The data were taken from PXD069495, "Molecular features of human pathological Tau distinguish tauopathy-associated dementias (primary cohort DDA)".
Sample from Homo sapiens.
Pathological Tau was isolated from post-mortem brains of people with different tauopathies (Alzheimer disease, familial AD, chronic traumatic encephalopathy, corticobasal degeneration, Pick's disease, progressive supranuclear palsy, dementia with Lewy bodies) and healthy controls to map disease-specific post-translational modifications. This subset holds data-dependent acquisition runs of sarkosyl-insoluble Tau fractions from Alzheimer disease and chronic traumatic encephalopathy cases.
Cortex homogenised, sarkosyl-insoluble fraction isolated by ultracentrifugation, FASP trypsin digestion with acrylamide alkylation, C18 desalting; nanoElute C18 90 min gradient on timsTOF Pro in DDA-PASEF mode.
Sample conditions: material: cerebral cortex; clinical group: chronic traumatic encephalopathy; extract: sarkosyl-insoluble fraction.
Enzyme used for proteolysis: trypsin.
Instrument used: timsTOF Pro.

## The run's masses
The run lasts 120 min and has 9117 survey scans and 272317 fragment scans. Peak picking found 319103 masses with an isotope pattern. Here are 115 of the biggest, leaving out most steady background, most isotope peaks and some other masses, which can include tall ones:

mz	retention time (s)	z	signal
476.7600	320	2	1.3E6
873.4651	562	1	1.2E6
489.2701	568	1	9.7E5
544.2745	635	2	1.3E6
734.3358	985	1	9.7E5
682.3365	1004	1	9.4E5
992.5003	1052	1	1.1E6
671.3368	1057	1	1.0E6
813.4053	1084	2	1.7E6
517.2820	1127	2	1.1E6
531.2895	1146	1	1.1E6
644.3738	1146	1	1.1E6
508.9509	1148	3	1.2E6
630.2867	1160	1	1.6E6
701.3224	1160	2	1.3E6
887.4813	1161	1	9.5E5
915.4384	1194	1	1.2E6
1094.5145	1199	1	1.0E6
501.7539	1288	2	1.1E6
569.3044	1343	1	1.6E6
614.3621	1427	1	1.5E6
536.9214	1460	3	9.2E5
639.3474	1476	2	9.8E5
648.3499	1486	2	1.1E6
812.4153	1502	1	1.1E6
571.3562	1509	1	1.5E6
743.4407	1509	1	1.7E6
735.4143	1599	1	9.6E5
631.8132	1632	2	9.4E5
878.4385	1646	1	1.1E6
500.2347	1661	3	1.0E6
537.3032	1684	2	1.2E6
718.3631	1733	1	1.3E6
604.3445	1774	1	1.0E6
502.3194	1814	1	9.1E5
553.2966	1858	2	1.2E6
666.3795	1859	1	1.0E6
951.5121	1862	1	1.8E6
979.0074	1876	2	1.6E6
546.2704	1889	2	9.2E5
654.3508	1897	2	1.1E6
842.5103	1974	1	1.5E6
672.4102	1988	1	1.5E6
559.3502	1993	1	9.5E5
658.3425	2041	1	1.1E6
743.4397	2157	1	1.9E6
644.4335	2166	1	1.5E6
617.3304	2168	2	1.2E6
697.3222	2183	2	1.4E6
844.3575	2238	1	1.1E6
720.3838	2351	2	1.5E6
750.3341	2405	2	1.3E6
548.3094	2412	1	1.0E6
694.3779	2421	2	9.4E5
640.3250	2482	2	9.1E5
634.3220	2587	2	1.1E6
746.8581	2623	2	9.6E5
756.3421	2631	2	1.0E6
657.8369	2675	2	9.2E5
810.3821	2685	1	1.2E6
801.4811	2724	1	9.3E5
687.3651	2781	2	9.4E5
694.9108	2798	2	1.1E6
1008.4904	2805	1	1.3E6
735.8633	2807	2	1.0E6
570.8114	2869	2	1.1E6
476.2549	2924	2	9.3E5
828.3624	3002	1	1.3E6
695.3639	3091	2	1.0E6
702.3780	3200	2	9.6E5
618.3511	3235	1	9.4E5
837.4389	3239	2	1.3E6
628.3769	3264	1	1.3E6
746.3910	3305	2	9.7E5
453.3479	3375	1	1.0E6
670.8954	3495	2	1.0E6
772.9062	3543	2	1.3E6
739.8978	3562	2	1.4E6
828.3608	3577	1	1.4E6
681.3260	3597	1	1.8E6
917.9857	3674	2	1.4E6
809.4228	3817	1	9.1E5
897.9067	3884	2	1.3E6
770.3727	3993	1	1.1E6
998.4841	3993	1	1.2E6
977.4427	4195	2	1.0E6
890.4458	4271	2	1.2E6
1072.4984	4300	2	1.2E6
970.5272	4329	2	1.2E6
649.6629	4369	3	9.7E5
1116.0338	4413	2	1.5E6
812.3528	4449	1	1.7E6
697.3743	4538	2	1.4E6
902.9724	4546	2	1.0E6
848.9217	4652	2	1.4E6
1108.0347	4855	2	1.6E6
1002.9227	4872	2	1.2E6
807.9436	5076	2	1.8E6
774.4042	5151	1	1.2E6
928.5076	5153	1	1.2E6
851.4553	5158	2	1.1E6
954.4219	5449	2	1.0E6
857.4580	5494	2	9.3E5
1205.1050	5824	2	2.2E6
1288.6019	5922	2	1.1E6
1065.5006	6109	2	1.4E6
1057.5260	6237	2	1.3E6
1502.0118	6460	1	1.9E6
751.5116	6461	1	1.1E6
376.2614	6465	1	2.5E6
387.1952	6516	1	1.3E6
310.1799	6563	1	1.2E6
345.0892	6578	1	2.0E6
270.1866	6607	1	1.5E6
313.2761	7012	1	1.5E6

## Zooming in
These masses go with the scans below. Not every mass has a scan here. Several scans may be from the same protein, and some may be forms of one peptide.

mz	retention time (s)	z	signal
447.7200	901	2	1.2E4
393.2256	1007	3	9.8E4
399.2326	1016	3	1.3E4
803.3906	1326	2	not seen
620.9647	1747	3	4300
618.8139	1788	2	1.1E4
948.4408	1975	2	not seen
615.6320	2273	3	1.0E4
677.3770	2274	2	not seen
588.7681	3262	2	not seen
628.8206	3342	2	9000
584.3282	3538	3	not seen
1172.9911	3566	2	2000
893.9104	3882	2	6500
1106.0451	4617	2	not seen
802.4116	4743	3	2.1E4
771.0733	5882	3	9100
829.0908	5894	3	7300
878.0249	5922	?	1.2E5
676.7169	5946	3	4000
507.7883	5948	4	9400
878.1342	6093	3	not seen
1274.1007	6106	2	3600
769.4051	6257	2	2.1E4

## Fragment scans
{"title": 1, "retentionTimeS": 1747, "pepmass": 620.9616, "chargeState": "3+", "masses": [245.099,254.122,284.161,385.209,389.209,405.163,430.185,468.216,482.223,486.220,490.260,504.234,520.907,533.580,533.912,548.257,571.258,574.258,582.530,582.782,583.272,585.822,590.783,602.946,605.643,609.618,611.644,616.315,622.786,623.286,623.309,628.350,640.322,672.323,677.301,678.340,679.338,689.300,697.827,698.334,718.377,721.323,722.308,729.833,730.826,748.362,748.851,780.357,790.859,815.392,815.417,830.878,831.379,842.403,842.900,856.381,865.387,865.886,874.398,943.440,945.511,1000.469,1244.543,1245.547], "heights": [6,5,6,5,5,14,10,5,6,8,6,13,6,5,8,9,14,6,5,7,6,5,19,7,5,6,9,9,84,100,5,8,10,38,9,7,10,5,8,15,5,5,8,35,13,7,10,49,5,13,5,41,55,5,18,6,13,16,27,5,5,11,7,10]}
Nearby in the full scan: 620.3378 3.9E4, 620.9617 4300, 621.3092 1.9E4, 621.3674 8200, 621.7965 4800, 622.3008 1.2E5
Interpretation: ISTTDVPM(ox)GQHNFQNR - 99%
Fragment ions: 678.340 [y5], 815.392 [y6], 943.440 [y7], 1000.469 [y8], 574.258 [y9^2+], 1244.543 [y10], 622.786 [y10^2+], 672.323 [y11^2+], 729.833 [y12^2+], 780.357 [y13^2+], 830.878 [y14^2+], 874.398 [y15^2+], 590.783 [y10-64^2+], 640.322 [y11-64^2+], 721.323 [y12-17^2+], 748.362 [y13-64^2+], 842.403 [y15-64^2+], 865.387 [y15-18^2+], 865.886 [y15-17^2+], 284.161 [b3-18], 385.209 [b4-18], 583.272 [b11-18^2+], 405.163 [internal-STTD], 623.286 [y10^2+ M+1], 831.379 [y14^2+ M+1], 1245.547 [y10 M+1]

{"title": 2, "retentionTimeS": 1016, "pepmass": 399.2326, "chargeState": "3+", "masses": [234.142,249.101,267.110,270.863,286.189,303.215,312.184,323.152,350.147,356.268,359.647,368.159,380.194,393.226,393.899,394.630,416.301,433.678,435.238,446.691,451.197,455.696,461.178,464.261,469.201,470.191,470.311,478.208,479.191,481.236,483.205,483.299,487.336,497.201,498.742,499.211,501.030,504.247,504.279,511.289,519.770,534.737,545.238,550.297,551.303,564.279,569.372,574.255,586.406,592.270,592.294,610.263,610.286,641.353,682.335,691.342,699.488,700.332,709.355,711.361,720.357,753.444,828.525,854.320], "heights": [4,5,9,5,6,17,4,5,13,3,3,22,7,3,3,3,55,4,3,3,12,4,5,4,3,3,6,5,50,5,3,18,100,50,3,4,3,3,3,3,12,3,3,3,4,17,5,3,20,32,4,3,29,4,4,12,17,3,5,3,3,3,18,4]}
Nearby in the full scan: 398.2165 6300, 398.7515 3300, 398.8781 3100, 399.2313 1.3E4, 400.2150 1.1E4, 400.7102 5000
Interpretation: ETHEIVALKR - 99%
Fragment ions: 303.215 [y2], 416.301 [y3], 487.336 [y4], 586.406 [y5], 699.488 [y6], 828.525 [y7], 483.299 [y8^2+], 368.159 [b3], 497.201 [b4], 249.101 [b4^2+], 610.286 [b5], 709.355 [b6], 511.289 [b9^2+], 286.189 [y2-17], 470.311 [y4-17], 569.372 [y5-17], 350.147 [b3-18], 479.191 [b4-18], 592.270 [b5-18], 691.342 [b6-18], 393.226 [precursor-18^3+], 267.110 [internal-HE], 380.194 [internal-HEI]

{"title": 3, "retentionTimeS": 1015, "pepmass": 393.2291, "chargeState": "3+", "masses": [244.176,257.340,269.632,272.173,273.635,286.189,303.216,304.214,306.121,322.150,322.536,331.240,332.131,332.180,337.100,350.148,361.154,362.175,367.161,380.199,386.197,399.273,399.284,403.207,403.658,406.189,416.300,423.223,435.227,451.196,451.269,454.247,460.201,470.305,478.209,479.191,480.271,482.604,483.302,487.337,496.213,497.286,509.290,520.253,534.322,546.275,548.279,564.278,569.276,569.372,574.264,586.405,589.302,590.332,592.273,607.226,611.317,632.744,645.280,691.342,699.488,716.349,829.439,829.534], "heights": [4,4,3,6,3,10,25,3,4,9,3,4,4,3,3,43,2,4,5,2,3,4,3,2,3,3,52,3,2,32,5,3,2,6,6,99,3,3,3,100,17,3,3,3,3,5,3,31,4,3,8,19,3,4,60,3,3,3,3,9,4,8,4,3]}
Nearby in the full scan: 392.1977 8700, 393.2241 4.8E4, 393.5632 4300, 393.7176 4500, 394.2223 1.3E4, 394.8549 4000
Compared with scan 2, this peptide measures about 18.01 Da lighter. Shared peaks include scan 2's y2, y3, y4, y5, y6 and y8^2+. Shifted by that mass: that scan's b3 to 350.148, b4 to 479.191, b5 to 592.273, b6 to 691.342.
Interpretation: (pyro)-ETHEIVALKR - 75%
Fragment ions: 303.216 [y2], 416.300 [y3], 487.337 [y4], 244.176 [y4^2+], 586.405 [y5], 699.488 [y6], 483.302 [y8^2+], 322.536 [y8^3+], 350.148 [b3], 479.191 [b4], 592.273 [b5], 691.342 [b6], 286.189 [y2-17], 399.273 [y3-17], 470.305 [y4-17], 569.372 [y5-17], 574.264 [b5-18], 322.150 [a3], 451.196 [a4], 564.278 [a5]

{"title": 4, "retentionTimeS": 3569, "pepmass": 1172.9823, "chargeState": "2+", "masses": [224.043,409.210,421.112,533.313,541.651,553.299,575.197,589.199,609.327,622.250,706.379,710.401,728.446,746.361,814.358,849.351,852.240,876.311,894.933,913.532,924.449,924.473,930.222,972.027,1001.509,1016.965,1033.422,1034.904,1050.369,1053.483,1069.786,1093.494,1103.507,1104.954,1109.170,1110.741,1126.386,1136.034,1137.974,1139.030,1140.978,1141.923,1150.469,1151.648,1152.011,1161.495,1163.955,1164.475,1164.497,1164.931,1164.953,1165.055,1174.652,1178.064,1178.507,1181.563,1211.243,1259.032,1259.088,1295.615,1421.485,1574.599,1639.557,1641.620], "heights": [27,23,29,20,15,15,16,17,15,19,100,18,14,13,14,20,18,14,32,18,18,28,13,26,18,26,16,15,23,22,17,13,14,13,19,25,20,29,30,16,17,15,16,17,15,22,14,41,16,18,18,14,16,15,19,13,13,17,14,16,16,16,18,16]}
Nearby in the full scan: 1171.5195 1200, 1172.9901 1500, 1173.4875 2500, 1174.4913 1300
Interpretation: LM(ox)DDNDSENNQESMPSLSFR - 90%
Fragment ions: 409.210 [y3], 609.327 [y5], 706.379 [y6], 924.449 [y8], 1053.483 [y9], 1181.563 [y10], 1295.615 [y11], 1050.369 [b9], 1421.485 [b12], 1639.557 [b14], 1164.497 [y10-17], 1140.978 [precursor-64^2+], 1163.955 [precursor-18^2+], 1164.475 [precursor-17^2+]

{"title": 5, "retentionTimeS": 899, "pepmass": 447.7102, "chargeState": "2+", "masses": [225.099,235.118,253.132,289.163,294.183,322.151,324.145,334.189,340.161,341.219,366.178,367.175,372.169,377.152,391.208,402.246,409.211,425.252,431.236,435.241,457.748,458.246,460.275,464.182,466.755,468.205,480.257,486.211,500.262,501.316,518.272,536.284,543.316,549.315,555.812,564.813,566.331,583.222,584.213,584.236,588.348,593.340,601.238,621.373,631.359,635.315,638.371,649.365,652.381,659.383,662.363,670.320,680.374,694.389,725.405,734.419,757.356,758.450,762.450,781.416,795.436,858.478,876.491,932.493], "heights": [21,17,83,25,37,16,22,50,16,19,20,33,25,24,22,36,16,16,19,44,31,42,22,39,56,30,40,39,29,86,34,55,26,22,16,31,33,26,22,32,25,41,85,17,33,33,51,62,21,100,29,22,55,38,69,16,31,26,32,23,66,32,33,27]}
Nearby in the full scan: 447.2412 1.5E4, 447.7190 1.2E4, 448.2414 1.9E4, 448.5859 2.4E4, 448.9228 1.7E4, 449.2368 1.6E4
Interpretation: HSFNDFK - 95%
Fragment ions: 294.183 [y2], 409.211 [y3], 670.320 [y5], 757.356 [y6], 225.099 [b2], 372.169 [b3], 486.211 [b4], 601.238 [b5], 468.205 [b4-18], 583.222 [b5-18], 584.213 [b5-17]

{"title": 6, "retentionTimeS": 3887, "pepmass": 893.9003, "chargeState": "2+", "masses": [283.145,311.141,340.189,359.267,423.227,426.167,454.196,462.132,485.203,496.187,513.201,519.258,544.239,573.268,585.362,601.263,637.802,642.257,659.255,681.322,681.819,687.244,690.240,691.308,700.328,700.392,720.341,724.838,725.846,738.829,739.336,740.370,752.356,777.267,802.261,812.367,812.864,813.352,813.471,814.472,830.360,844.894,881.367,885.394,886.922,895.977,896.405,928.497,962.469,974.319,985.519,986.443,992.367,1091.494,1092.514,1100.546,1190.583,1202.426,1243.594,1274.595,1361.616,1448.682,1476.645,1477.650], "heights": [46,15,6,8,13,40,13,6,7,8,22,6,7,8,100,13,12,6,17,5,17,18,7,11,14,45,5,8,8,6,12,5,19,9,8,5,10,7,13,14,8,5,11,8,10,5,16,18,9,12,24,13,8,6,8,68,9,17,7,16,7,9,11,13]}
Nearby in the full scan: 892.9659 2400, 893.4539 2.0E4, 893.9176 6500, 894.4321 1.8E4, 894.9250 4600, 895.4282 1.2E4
Interpretation: YFDSC(pam)N(deam)GDLDPEIVK - 99%
Fragment ions: 359.267 [y3], 585.362 [y5], 700.392 [y6], 813.471 [y7], 928.497 [y8], 985.519 [y9], 1100.546 [y10], 1274.595 [y11], 637.802 [y11^2+], 1361.616 [y12], 681.322 [y12^2+], 1476.645 [y13], 738.829 [y13^2+], 812.367 [y14^2+], 311.141 [b2], 426.167 [b3], 513.201 [b4], 687.244 [b5], 802.261 [b6], 974.319 [b8], 1202.426 [b10], 283.145 [a2], 485.203 [a4], 885.394 [precursor-17^2+], 340.189 [internal-PEI], 462.132 [internal-C(pam)N(deam)GD], 814.472 [y7 M+1], 1477.650 [y13 M+1]

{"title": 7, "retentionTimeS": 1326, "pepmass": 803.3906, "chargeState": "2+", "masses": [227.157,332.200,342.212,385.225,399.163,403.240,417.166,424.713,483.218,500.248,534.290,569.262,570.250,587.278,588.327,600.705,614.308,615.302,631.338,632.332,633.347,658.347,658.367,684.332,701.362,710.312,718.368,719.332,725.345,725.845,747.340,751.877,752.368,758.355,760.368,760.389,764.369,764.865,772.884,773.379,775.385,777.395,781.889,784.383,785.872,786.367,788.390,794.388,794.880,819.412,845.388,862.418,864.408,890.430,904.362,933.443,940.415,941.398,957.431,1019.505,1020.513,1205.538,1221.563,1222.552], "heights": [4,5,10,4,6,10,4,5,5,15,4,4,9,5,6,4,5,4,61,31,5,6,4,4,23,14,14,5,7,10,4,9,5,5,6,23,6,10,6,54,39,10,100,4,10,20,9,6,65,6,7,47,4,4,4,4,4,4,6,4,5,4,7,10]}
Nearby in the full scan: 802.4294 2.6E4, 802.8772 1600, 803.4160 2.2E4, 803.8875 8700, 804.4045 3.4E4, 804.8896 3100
Interpretation: LC(pam)LASNSAGSDRQGR - 45%
Fragment ions: 631.338 [y5], 718.368 [y6], 775.385 [y7], 933.443 [y9], 1205.538 [y12], 760.368 [b7], 614.308 [y5-17], 758.355 [y7-17], 957.431 [b10-18], 794.388 [precursor-18^2+], 794.880 [precursor-17^2+]

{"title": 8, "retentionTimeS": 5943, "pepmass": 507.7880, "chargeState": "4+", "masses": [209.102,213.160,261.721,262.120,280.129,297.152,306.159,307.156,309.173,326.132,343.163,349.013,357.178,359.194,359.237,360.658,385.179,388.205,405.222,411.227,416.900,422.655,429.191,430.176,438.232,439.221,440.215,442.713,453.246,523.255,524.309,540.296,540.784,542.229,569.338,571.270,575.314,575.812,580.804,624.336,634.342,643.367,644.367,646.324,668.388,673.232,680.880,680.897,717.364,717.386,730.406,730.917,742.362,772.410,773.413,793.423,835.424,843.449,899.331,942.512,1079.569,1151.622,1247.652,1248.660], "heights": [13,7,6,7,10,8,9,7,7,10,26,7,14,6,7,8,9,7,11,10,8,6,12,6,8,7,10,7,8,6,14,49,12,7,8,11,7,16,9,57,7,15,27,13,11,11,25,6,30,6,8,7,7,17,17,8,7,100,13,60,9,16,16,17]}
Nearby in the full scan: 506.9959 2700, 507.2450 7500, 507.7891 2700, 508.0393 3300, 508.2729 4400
Interpretation: VLLENVLPAHVAEHFLAR - 99%
Fragment ions: 359.237 [y3], 643.367 [y5], 772.410 [y6], 843.449 [y7], 942.512 [y8], 1079.569 [y9], 540.296 [y9^2+], 575.812 [y10^2+], 1247.652 [y11], 624.336 [y11^2+], 680.880 [y12^2+], 730.406 [y13^2+], 213.160 [b2], 569.338 [b5], 668.388 [b6], 209.102 [internal-AH], 306.159 [internal-PAH], 343.163 [internal-ENV], 357.178 [internal-LEN], 405.222 [internal-PAHV], 1248.660 [y11 M+1]

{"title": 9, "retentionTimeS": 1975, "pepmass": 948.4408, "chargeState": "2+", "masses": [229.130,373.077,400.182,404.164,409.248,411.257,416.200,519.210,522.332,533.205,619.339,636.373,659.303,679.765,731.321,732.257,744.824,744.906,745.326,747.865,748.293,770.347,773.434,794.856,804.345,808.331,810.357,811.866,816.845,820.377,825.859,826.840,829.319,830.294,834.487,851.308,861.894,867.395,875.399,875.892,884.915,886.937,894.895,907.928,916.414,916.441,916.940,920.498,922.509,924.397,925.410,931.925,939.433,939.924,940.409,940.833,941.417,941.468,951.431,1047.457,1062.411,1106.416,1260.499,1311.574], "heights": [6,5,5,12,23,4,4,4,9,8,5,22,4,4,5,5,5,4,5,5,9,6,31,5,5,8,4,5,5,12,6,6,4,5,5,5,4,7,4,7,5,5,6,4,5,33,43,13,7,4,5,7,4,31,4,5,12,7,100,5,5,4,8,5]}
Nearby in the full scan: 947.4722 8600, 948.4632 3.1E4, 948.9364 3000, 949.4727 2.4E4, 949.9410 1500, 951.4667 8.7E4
Interpretation: AGQM(ox)ENTNNFHNLYVK - 99%
Fragment ions: 409.248 [y3], 522.332 [y4], 636.373 [y5], 773.434 [y6], 920.498 [y7], 820.377 [y13^2+], 404.164 [b4], 533.205 [b5], 748.293 [b7], 1260.499 [b11], 825.859 [b14^2+], 875.399 [b15^2+], 619.339 [y5-17], 811.866 [y13-17^2+], 875.892 [y14-17^2+], 1106.416 [b10-17], 816.845 [b14-18^2+], 229.130 [a3], 916.441 [precursor-64^2+], 939.433 [precursor-18^2+], 939.924 [precursor-17^2+], 916.940 [precursor-64^2+ M+1]

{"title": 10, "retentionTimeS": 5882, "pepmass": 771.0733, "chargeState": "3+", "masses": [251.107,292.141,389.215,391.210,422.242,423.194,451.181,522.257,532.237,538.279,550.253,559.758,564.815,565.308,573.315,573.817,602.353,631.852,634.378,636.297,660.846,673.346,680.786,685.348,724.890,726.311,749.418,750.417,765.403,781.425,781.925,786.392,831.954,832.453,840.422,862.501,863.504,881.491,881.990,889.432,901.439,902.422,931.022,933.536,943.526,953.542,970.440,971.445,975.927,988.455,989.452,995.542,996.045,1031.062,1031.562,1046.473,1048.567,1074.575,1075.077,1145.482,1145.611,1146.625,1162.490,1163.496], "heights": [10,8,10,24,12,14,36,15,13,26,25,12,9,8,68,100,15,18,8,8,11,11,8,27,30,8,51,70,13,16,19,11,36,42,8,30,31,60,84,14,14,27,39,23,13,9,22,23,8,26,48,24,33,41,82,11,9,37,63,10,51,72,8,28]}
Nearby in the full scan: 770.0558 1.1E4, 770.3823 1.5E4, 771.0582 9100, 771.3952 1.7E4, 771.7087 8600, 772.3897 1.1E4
Interpretation: YSAEVVTLWYRPPDVLFGAK - 99%
Fragment ions: 422.242 [y4], 749.418 [y7], 943.526 [y9], 631.852 [y11^2+], 724.890 [y12^2+], 781.425 [y13^2+], 831.954 [y14^2+], 881.491 [y15^2+], 931.022 [y16^2+], 995.542 [y17^2+], 1031.062 [y18^2+], 1074.575 [y19^2+], 251.107 [b2], 451.181 [b4], 550.253 [b5], 532.237 [b5-18], 522.257 [a5], 765.403 [precursor-17^3+], 781.925 [y13^2+ M+1], 832.453 [y14^2+ M+1], 881.990 [y15^2+ M+1], 996.045 [y17^2+ M+1], 1031.562 [y18^2+ M+1], 1075.077 [y19^2+ M+1]

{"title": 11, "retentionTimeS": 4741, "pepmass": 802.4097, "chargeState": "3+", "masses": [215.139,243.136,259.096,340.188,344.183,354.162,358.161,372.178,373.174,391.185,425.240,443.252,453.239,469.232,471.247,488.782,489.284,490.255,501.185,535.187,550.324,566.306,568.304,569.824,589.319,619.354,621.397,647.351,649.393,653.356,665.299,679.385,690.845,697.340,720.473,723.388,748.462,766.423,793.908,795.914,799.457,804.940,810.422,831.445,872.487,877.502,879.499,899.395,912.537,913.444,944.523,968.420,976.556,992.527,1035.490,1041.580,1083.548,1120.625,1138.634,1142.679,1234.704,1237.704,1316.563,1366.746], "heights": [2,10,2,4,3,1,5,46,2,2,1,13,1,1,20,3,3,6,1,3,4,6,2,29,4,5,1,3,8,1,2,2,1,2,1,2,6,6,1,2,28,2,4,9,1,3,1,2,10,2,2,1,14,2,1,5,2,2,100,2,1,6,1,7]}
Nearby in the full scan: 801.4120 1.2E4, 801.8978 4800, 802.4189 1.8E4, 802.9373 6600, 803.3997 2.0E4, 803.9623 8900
Interpretation: ILGDC(pam)YYC(pam)VSGLPISLPNHAK - 90%
Fragment ions: 566.306 [y5], 679.385 [y6], 766.423 [y7], 879.499 [y8], 976.556 [y9], 488.782 [y9^2+], 899.395 [b7], 1316.563 [b11], 489.284 [y9^2+ M+1]

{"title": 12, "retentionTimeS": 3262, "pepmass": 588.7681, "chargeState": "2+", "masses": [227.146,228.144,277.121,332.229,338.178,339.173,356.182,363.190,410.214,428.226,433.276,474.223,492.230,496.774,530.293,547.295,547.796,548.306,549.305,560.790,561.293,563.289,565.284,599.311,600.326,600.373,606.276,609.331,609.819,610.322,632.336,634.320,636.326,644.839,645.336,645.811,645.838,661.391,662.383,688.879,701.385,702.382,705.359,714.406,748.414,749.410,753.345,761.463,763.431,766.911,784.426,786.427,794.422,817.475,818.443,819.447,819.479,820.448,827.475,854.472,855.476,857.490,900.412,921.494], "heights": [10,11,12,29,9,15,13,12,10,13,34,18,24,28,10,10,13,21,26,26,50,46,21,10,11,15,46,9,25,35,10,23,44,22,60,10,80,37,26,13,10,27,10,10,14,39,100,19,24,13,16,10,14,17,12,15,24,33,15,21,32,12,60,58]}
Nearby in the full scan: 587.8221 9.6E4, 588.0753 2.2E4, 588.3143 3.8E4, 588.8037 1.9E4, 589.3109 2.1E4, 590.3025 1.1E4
Interpretation: EFFFNEDTK - 99%
Fragment ions: 363.190 [y3], 492.230 [y4], 606.276 [y5], 753.345 [y6], 900.412 [y7], 277.121 [b2], 474.223 [y4-18]
Further peaks fit a co-eluting peptide: RLEAELAAHEPAIQGVLDTGKK/4 at m/z 587.32, with 332.229 [y3], 433.276 [y4], 548.306 [y5], 661.391 [y6], 854.472 [b8]

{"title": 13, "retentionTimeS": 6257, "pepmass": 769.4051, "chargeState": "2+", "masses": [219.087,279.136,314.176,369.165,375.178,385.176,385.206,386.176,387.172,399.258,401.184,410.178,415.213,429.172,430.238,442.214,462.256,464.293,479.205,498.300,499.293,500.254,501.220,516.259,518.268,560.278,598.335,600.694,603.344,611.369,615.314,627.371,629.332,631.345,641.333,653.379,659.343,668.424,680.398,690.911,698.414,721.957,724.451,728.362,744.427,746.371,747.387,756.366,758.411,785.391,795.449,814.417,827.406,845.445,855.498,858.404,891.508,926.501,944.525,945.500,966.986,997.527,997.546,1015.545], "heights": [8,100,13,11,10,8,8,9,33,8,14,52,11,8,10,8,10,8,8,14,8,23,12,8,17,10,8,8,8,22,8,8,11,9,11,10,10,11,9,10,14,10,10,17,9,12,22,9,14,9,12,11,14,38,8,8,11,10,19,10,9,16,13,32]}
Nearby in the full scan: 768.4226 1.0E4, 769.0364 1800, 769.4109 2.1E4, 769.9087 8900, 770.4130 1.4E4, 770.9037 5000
Interpretation: SVMSIIDVVAIMPY - 99%
Fragment ions: 279.136 [y2], 410.178 [y3], 518.268 [b5], 631.345 [b6], 746.371 [b7], 845.445 [b8], 944.525 [b9], 1015.545 [b10], 387.172 [b4-18], 500.254 [b5-18], 728.362 [b7-18], 926.501 [b9-18], 997.546 [b10-18], 385.206 [internal-DVVA]

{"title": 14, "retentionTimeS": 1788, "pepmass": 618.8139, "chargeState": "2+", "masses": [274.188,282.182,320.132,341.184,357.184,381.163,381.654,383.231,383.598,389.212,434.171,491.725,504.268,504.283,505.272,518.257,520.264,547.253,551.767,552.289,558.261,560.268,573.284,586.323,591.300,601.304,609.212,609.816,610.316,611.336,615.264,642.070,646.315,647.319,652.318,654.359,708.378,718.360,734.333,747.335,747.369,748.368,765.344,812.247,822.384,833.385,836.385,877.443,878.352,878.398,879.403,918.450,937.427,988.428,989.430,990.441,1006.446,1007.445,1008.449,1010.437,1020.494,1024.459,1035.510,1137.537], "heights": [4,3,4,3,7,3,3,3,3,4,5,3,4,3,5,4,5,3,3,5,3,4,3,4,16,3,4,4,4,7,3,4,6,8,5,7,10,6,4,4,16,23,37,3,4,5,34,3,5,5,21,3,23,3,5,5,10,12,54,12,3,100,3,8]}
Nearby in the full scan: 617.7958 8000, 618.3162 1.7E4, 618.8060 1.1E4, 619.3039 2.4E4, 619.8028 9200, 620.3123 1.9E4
Interpretation: VISTAC(pam)SLEDK - 99%
Fragment ions: 504.268 [y4], 591.300 [y5], 765.344 [y6], 836.385 [y7], 937.427 [y8], 1024.459 [y9], 1137.537 [y10], 646.315 [b6], 573.284 [y5-18], 747.335 [y6-18], 1006.446 [y9-18], 1007.445 [y9-17], 560.268 [y10-18^2+], 282.182 [b3-18], 383.231 [b4-18], 609.816 [precursor-18^2+], 434.171 [internal-STAC(pam)], 610.316 [precursor-18^2+ M+1]

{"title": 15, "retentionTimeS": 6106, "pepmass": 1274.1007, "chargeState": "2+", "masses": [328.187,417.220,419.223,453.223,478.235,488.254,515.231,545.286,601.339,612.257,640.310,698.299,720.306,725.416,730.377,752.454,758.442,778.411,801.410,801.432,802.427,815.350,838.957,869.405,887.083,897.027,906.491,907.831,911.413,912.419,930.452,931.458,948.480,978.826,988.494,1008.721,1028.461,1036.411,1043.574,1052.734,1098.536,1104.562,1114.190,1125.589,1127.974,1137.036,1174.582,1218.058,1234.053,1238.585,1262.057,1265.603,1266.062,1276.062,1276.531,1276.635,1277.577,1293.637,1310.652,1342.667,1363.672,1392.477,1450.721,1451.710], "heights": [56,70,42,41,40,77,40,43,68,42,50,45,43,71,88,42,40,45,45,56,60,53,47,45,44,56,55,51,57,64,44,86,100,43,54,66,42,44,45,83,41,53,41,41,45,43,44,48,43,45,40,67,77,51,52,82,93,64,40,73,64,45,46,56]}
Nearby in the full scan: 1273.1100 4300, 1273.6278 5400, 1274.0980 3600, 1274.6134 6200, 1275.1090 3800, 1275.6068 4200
Interpretation: LYSTSIDMWSAGC(pam)IFAELANAGR - 90%
Fragment ions: 417.220 [y4], 488.254 [y5], 601.339 [y6], 730.377 [y7], 801.432 [y8], 948.480 [y9], 1363.672 [y13], 1450.721 [y14], 911.413 [b8], 931.458 [y9-17], 1043.574 [y10-18], 1265.603 [precursor-17^2+], 912.419 [b8 M+1]

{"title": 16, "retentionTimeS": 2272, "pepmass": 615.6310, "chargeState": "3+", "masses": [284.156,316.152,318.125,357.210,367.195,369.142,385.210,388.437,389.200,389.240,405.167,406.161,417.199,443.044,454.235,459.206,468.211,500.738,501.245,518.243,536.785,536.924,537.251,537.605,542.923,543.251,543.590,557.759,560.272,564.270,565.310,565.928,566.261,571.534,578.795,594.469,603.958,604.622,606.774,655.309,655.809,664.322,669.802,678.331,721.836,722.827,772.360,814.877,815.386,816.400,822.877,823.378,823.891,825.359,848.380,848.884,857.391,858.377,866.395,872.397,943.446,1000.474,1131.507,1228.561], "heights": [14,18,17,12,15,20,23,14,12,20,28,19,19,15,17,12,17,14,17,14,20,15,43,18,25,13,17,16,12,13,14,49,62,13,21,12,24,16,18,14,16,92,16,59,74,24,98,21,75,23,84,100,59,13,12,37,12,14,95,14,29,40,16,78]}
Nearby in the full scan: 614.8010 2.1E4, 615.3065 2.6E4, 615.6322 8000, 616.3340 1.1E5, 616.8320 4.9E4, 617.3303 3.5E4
Against scan 1, the neutral mass is about 15.99 Da lighter. The peaks in common include scan 1's y5, y6, y7 and y8. Shifted by that mass, divided by the ion's charge: that scan's y9^2+ to 566.261, y10 to 1228.561, y11^2+ to 664.322, y12^2+ to 721.836, y13^2+ to 772.360.
Interpretation: ISTTDVPMGQHNFQNR - 99%
Fragment ions: 678.331 [y5], 815.386 [y6], 943.446 [y7], 1000.474 [y8], 500.738 [y8^2+], 1131.507 [y9], 566.261 [y9^2+], 1228.561 [y10], 664.322 [y11^2+], 721.836 [y12^2+], 772.360 [y13^2+], 822.877 [y14^2+], 866.395 [y15^2+], 518.243 [b5], 655.809 [y11-17^2+], 857.391 [y15-18^2+], 284.156 [b3-18], 385.210 [b4-18], 316.152 [internal-TDV], 417.199 [internal-TTDV], 501.245 [y8^2+ M+1], 823.378 [y14^2+ M+1]

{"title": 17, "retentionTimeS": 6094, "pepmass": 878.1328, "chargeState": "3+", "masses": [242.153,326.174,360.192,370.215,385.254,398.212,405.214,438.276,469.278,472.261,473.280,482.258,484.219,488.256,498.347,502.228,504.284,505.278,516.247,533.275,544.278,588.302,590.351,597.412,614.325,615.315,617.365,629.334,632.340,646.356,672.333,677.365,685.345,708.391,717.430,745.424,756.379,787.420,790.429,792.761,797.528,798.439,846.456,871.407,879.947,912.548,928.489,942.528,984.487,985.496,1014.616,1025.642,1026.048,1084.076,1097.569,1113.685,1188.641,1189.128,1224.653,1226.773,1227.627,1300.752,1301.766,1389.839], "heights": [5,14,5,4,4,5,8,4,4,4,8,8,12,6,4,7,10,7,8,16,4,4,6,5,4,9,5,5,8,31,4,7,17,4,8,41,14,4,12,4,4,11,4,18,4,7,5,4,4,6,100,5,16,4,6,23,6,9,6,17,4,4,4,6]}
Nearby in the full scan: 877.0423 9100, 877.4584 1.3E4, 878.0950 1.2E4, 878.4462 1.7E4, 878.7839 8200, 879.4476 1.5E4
Interpretation: GQAPLDPVYLPAALELLDAPEHFR - 90%
Fragment ions: 685.345 [y5], 756.379 [y6], 871.407 [y7], 984.487 [y8], 1097.569 [y9], 846.456 [y15^2+], 1026.048 [y18^2+], 1188.641 [y21^2+], 792.761 [y21^3+]

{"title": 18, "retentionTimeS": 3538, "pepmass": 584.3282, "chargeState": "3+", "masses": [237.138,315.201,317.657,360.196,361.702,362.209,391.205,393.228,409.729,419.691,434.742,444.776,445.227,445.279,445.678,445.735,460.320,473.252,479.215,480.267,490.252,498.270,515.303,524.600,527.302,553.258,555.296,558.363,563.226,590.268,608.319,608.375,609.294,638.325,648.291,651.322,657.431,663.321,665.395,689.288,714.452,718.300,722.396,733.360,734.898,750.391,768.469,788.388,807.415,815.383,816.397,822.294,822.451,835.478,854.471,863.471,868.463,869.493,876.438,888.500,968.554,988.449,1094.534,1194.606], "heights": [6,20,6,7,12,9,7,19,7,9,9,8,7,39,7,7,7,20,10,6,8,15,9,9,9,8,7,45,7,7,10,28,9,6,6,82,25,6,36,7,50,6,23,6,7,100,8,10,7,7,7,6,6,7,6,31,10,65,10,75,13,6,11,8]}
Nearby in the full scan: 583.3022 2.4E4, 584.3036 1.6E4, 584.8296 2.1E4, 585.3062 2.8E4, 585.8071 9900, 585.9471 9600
Interpretation: VGVHSGNVLC(pam)GVIGLQK - 99%
Fragment ions: 445.279 [y4], 558.363 [y5], 657.431 [y6], 714.452 [y7], 888.500 [y8], 393.228 [b4], 651.322 [b7], 750.391 [b8], 863.471 [b9], 1094.534 [b11], 733.360 [b8-17], 722.396 [a8], 835.478 [a9]
Further peaks fit a co-eluting peptide: SLVGFGPPVPAK/2 at m/z 584.84, with 315.201 [y3], 608.375 [y6], 665.395 [y7], 869.493 [y9], 968.554 [y10]

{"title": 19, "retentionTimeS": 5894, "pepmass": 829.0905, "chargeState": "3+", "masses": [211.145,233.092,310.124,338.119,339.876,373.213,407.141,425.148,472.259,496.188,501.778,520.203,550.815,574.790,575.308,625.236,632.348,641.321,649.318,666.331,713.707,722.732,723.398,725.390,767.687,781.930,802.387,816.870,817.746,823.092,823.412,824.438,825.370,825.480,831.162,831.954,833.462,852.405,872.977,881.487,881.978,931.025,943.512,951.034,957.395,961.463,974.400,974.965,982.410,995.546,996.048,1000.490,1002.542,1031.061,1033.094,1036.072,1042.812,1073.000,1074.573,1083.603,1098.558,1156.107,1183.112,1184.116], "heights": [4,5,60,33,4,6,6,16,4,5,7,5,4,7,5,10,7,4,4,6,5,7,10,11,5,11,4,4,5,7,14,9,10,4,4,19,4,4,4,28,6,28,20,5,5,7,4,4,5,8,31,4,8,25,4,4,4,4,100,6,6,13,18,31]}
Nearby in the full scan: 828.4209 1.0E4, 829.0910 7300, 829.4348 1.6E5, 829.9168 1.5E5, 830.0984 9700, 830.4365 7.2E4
Against scan 10, this peptide measures about 174.05 Da heavier. Shared peaks include that scan's y9, y14^2+, y15^2+, y16^2+, y17^2+, y18^2+ and y19^2+. Moved by the same mass: that scan's b2 to 425.148 (b3 here), b4 to 625.236 (b5 here).
Interpretation: C(pam)YSAEVVTLWYRPPDVLFGAK - 90%
Fragment ions: 943.512 [y9], 472.259 [y9^2+], 831.954 [y14^2+], 881.487 [y15^2+], 931.025 [y16^2+], 995.546 [y17^2+], 1031.061 [y18^2+], 1074.573 [y19^2+], 1156.107 [y20^2+], 338.119 [b2], 425.148 [b3], 496.188 [b4], 625.236 [b5], 872.977 [y15-17^2+], 407.141 [b3-18], 310.124 [a2], 823.092 [precursor-18^3+], 823.412 [precursor-17^3+]

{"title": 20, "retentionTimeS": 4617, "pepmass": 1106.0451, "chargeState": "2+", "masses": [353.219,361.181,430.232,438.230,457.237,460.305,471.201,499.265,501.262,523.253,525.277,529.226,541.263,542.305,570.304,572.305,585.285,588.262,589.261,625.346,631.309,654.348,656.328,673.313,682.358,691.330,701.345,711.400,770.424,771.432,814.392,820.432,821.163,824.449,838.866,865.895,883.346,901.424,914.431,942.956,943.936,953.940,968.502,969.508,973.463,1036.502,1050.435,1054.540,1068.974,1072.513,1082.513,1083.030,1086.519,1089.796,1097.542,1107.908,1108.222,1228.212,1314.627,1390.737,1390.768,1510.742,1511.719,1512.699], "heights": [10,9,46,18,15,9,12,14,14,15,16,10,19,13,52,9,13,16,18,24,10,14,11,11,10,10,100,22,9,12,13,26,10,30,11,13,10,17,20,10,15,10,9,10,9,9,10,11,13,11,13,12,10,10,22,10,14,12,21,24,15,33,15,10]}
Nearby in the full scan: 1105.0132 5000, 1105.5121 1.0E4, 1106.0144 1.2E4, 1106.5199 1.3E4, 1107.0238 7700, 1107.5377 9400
Interpretation: AAAIGWMPVANC(pam)PM(ox)PLAPADK - 90%
Fragment ions: 430.232 [y4], 501.262 [y5], 711.400 [y7], 1314.627 [y12], 1510.742 [y14], 914.431 [y16^2+], 942.956 [y17^2+], 570.304 [b6], 701.345 [b7], 968.502 [b10], 542.305 [a6], 1097.542 [precursor-17^2+], 353.219 [internal-LAPA], 969.508 [b10 M+1]

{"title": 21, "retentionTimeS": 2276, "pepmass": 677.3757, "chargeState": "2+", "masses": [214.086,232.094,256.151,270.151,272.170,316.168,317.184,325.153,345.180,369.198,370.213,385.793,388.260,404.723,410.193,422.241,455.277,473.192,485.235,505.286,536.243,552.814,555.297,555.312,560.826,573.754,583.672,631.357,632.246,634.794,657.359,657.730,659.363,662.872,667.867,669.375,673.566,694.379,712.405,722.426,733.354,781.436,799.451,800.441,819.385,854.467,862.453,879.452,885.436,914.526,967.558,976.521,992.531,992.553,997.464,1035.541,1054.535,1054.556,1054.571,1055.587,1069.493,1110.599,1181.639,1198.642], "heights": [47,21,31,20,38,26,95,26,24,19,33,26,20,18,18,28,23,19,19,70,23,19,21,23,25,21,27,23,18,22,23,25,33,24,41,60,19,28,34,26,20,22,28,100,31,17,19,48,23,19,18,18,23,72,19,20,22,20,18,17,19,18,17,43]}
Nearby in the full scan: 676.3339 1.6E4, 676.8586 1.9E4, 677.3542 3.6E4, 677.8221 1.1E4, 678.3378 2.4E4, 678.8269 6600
Interpretation: SSGIIANRPWPR - 90%
Fragment ions: 272.170 [y2], 555.297 [y4], 505.286 [y8^2+], 232.094 [b3], 345.180 [b4], 799.451 [b8], 694.379 [y5-17], 992.553 [y8-17], 214.086 [b3-18], 781.436 [b8-18], 879.452 [b9-17], 317.184 [a4], 455.277 [internal-IANR]

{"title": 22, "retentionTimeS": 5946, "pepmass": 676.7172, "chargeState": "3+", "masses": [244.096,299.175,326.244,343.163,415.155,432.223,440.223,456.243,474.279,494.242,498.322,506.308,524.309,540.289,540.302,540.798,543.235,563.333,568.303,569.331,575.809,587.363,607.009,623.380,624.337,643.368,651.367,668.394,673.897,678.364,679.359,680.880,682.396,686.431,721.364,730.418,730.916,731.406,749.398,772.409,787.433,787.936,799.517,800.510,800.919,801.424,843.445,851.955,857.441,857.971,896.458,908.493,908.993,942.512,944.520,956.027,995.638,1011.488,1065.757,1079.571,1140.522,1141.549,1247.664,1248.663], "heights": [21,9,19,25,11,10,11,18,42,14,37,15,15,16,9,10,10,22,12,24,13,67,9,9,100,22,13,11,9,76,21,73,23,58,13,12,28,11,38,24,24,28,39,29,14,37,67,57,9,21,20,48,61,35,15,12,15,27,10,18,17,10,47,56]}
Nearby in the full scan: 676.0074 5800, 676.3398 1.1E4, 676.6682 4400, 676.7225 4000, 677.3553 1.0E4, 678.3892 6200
Same neutral mass as scan 8, at another charge and at about the same time. Recurring here: scan 8's y8, y9, y9^2+, y10^2+, y11, y11^2+, y12^2+ and y13^2+.
Interpretation: VLLENVLPAHVAEHFLAR - 99%
Fragment ions: 506.308 [y4], 643.368 [y5], 772.409 [y6], 843.445 [y7], 942.512 [y8], 1079.571 [y9], 540.289 [y9^2+], 575.809 [y10^2+], 1247.664 [y11], 624.337 [y11^2+], 680.880 [y12^2+], 730.418 [y13^2+], 787.433 [y14^2+], 851.955 [y15^2+], 568.303 [y15^3+], 908.493 [y16^2+], 326.244 [b3], 569.331 [b5], 668.394 [b6], 956.027 [y17-18^2+], 651.367 [b6-17], 343.163 [internal-ENV], 456.243 [internal-LENV], 787.936 [y14^2+ M+1], 908.993 [y16^2+ M+1], 1248.663 [y11 M+1]

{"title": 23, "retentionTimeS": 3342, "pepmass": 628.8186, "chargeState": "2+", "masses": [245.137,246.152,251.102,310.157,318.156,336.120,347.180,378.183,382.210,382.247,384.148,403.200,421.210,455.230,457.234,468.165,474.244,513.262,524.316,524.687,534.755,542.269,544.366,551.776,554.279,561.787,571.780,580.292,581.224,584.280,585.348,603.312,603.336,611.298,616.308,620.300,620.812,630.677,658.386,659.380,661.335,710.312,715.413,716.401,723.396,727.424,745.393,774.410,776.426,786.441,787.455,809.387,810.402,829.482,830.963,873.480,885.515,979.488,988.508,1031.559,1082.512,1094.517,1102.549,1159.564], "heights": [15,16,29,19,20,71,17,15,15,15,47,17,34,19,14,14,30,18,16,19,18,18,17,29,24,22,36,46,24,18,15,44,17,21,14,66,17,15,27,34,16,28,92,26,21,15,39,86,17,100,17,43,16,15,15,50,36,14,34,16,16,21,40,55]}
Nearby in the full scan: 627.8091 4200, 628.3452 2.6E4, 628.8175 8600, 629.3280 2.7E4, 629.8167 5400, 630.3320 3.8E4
Interpretation: PGNDVDDQLKR - 99%
Fragment ions: 544.366 [y4], 659.380 [y5], 774.410 [y6], 873.480 [y7], 988.508 [y8], 1102.549 [y9], 551.776 [y9^2+], 1159.564 [y10], 580.292 [y10^2+], 384.148 [b4], 1082.512 [b10], 571.780 [y10-17^2+], 581.224 [b6-17], 620.300 [precursor-17^2+]

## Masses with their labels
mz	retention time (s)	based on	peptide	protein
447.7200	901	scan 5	HSFNDFK	ADCY2
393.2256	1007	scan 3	(pyro)-ETHEIVALKR (uncertain)	CDK5, if the peptide is right
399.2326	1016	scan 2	ETHEIVALKR	CDK5
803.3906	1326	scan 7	LC(pam)LASNSAGSDRQGR (only a guess)	HMCN2, if the peptide is right
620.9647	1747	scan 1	ISTTDVPM(ox)GQHNFQNR	ADCY2
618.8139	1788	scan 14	VISTAC(pam)SLEDK	CRYZL1
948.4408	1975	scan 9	AGQM(ox)ENTNNFHNLYVK	ADCY2
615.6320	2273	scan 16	ISTTDVPMGQHNFQNR	ADCY2
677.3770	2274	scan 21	SSGIIANRPWPR	ADCY2
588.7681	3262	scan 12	EFFFNEDTK	KCND3
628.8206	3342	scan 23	PGNDVDDQLKR	CDK5
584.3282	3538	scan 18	VGVHSGNVLC(pam)GVIGLQK	ADCY2
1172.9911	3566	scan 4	LM(ox)DDNDSENNQESMPSLSFR	KCND3
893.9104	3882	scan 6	YFDSC(pam)N(deam)GDLDPEIVK	CDK5
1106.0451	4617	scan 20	AAAIGWMPVANC(pam)PM(ox)PLAPADK	KCND3
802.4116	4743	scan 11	ILGDC(pam)YYC(pam)VSGLPISLPNHAK	ADCY2
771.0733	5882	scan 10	YSAEVVTLWYRPPDVLFGAK	CDK5
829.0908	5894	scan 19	C(pam)YSAEVVTLWYRPPDVLFGAK	CDK5
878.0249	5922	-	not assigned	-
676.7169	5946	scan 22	VLLENVLPAHVAEHFLAR	ADCY2
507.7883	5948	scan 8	VLLENVLPAHVAEHFLAR	ADCY2
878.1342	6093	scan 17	GQAPLDPVYLPAALELLDAPEHFR	TMEM132A
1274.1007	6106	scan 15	LYSTSIDMWSAGC(pam)IFAELANAGR	CDK5
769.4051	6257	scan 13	SVMSIIDVVAIMPY	KCND3

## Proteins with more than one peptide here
- Scans 1, 5, 8, 9, 11, 16, 18, 21 and 22: 7 peptides of Adenylate cyclase type 2 (ADCY2, Q08462). These scans cover residues 269-284, 336-356, 384-400, 523-538, 668-679, 854-871 and 990-996 of its 1091 residues.
- Scans 2, 6, 10, 15, 19 and 23: 6 peptides of Cyclin-dependent kinase 5 (CDK5, Q00535). These scans cover residues 25-34, 90-104, 157-200 and 204-214 of its 292 residues. Scan 3 may belong here too.
- Scans 4, 12, 13 and 20: 4 peptides of A-type voltage-gated potassium channel KCND3 (KCND3, Q9UK17). These scans cover residues 14-34, 72-80, 147-166 and 257-270 of its 655 residues.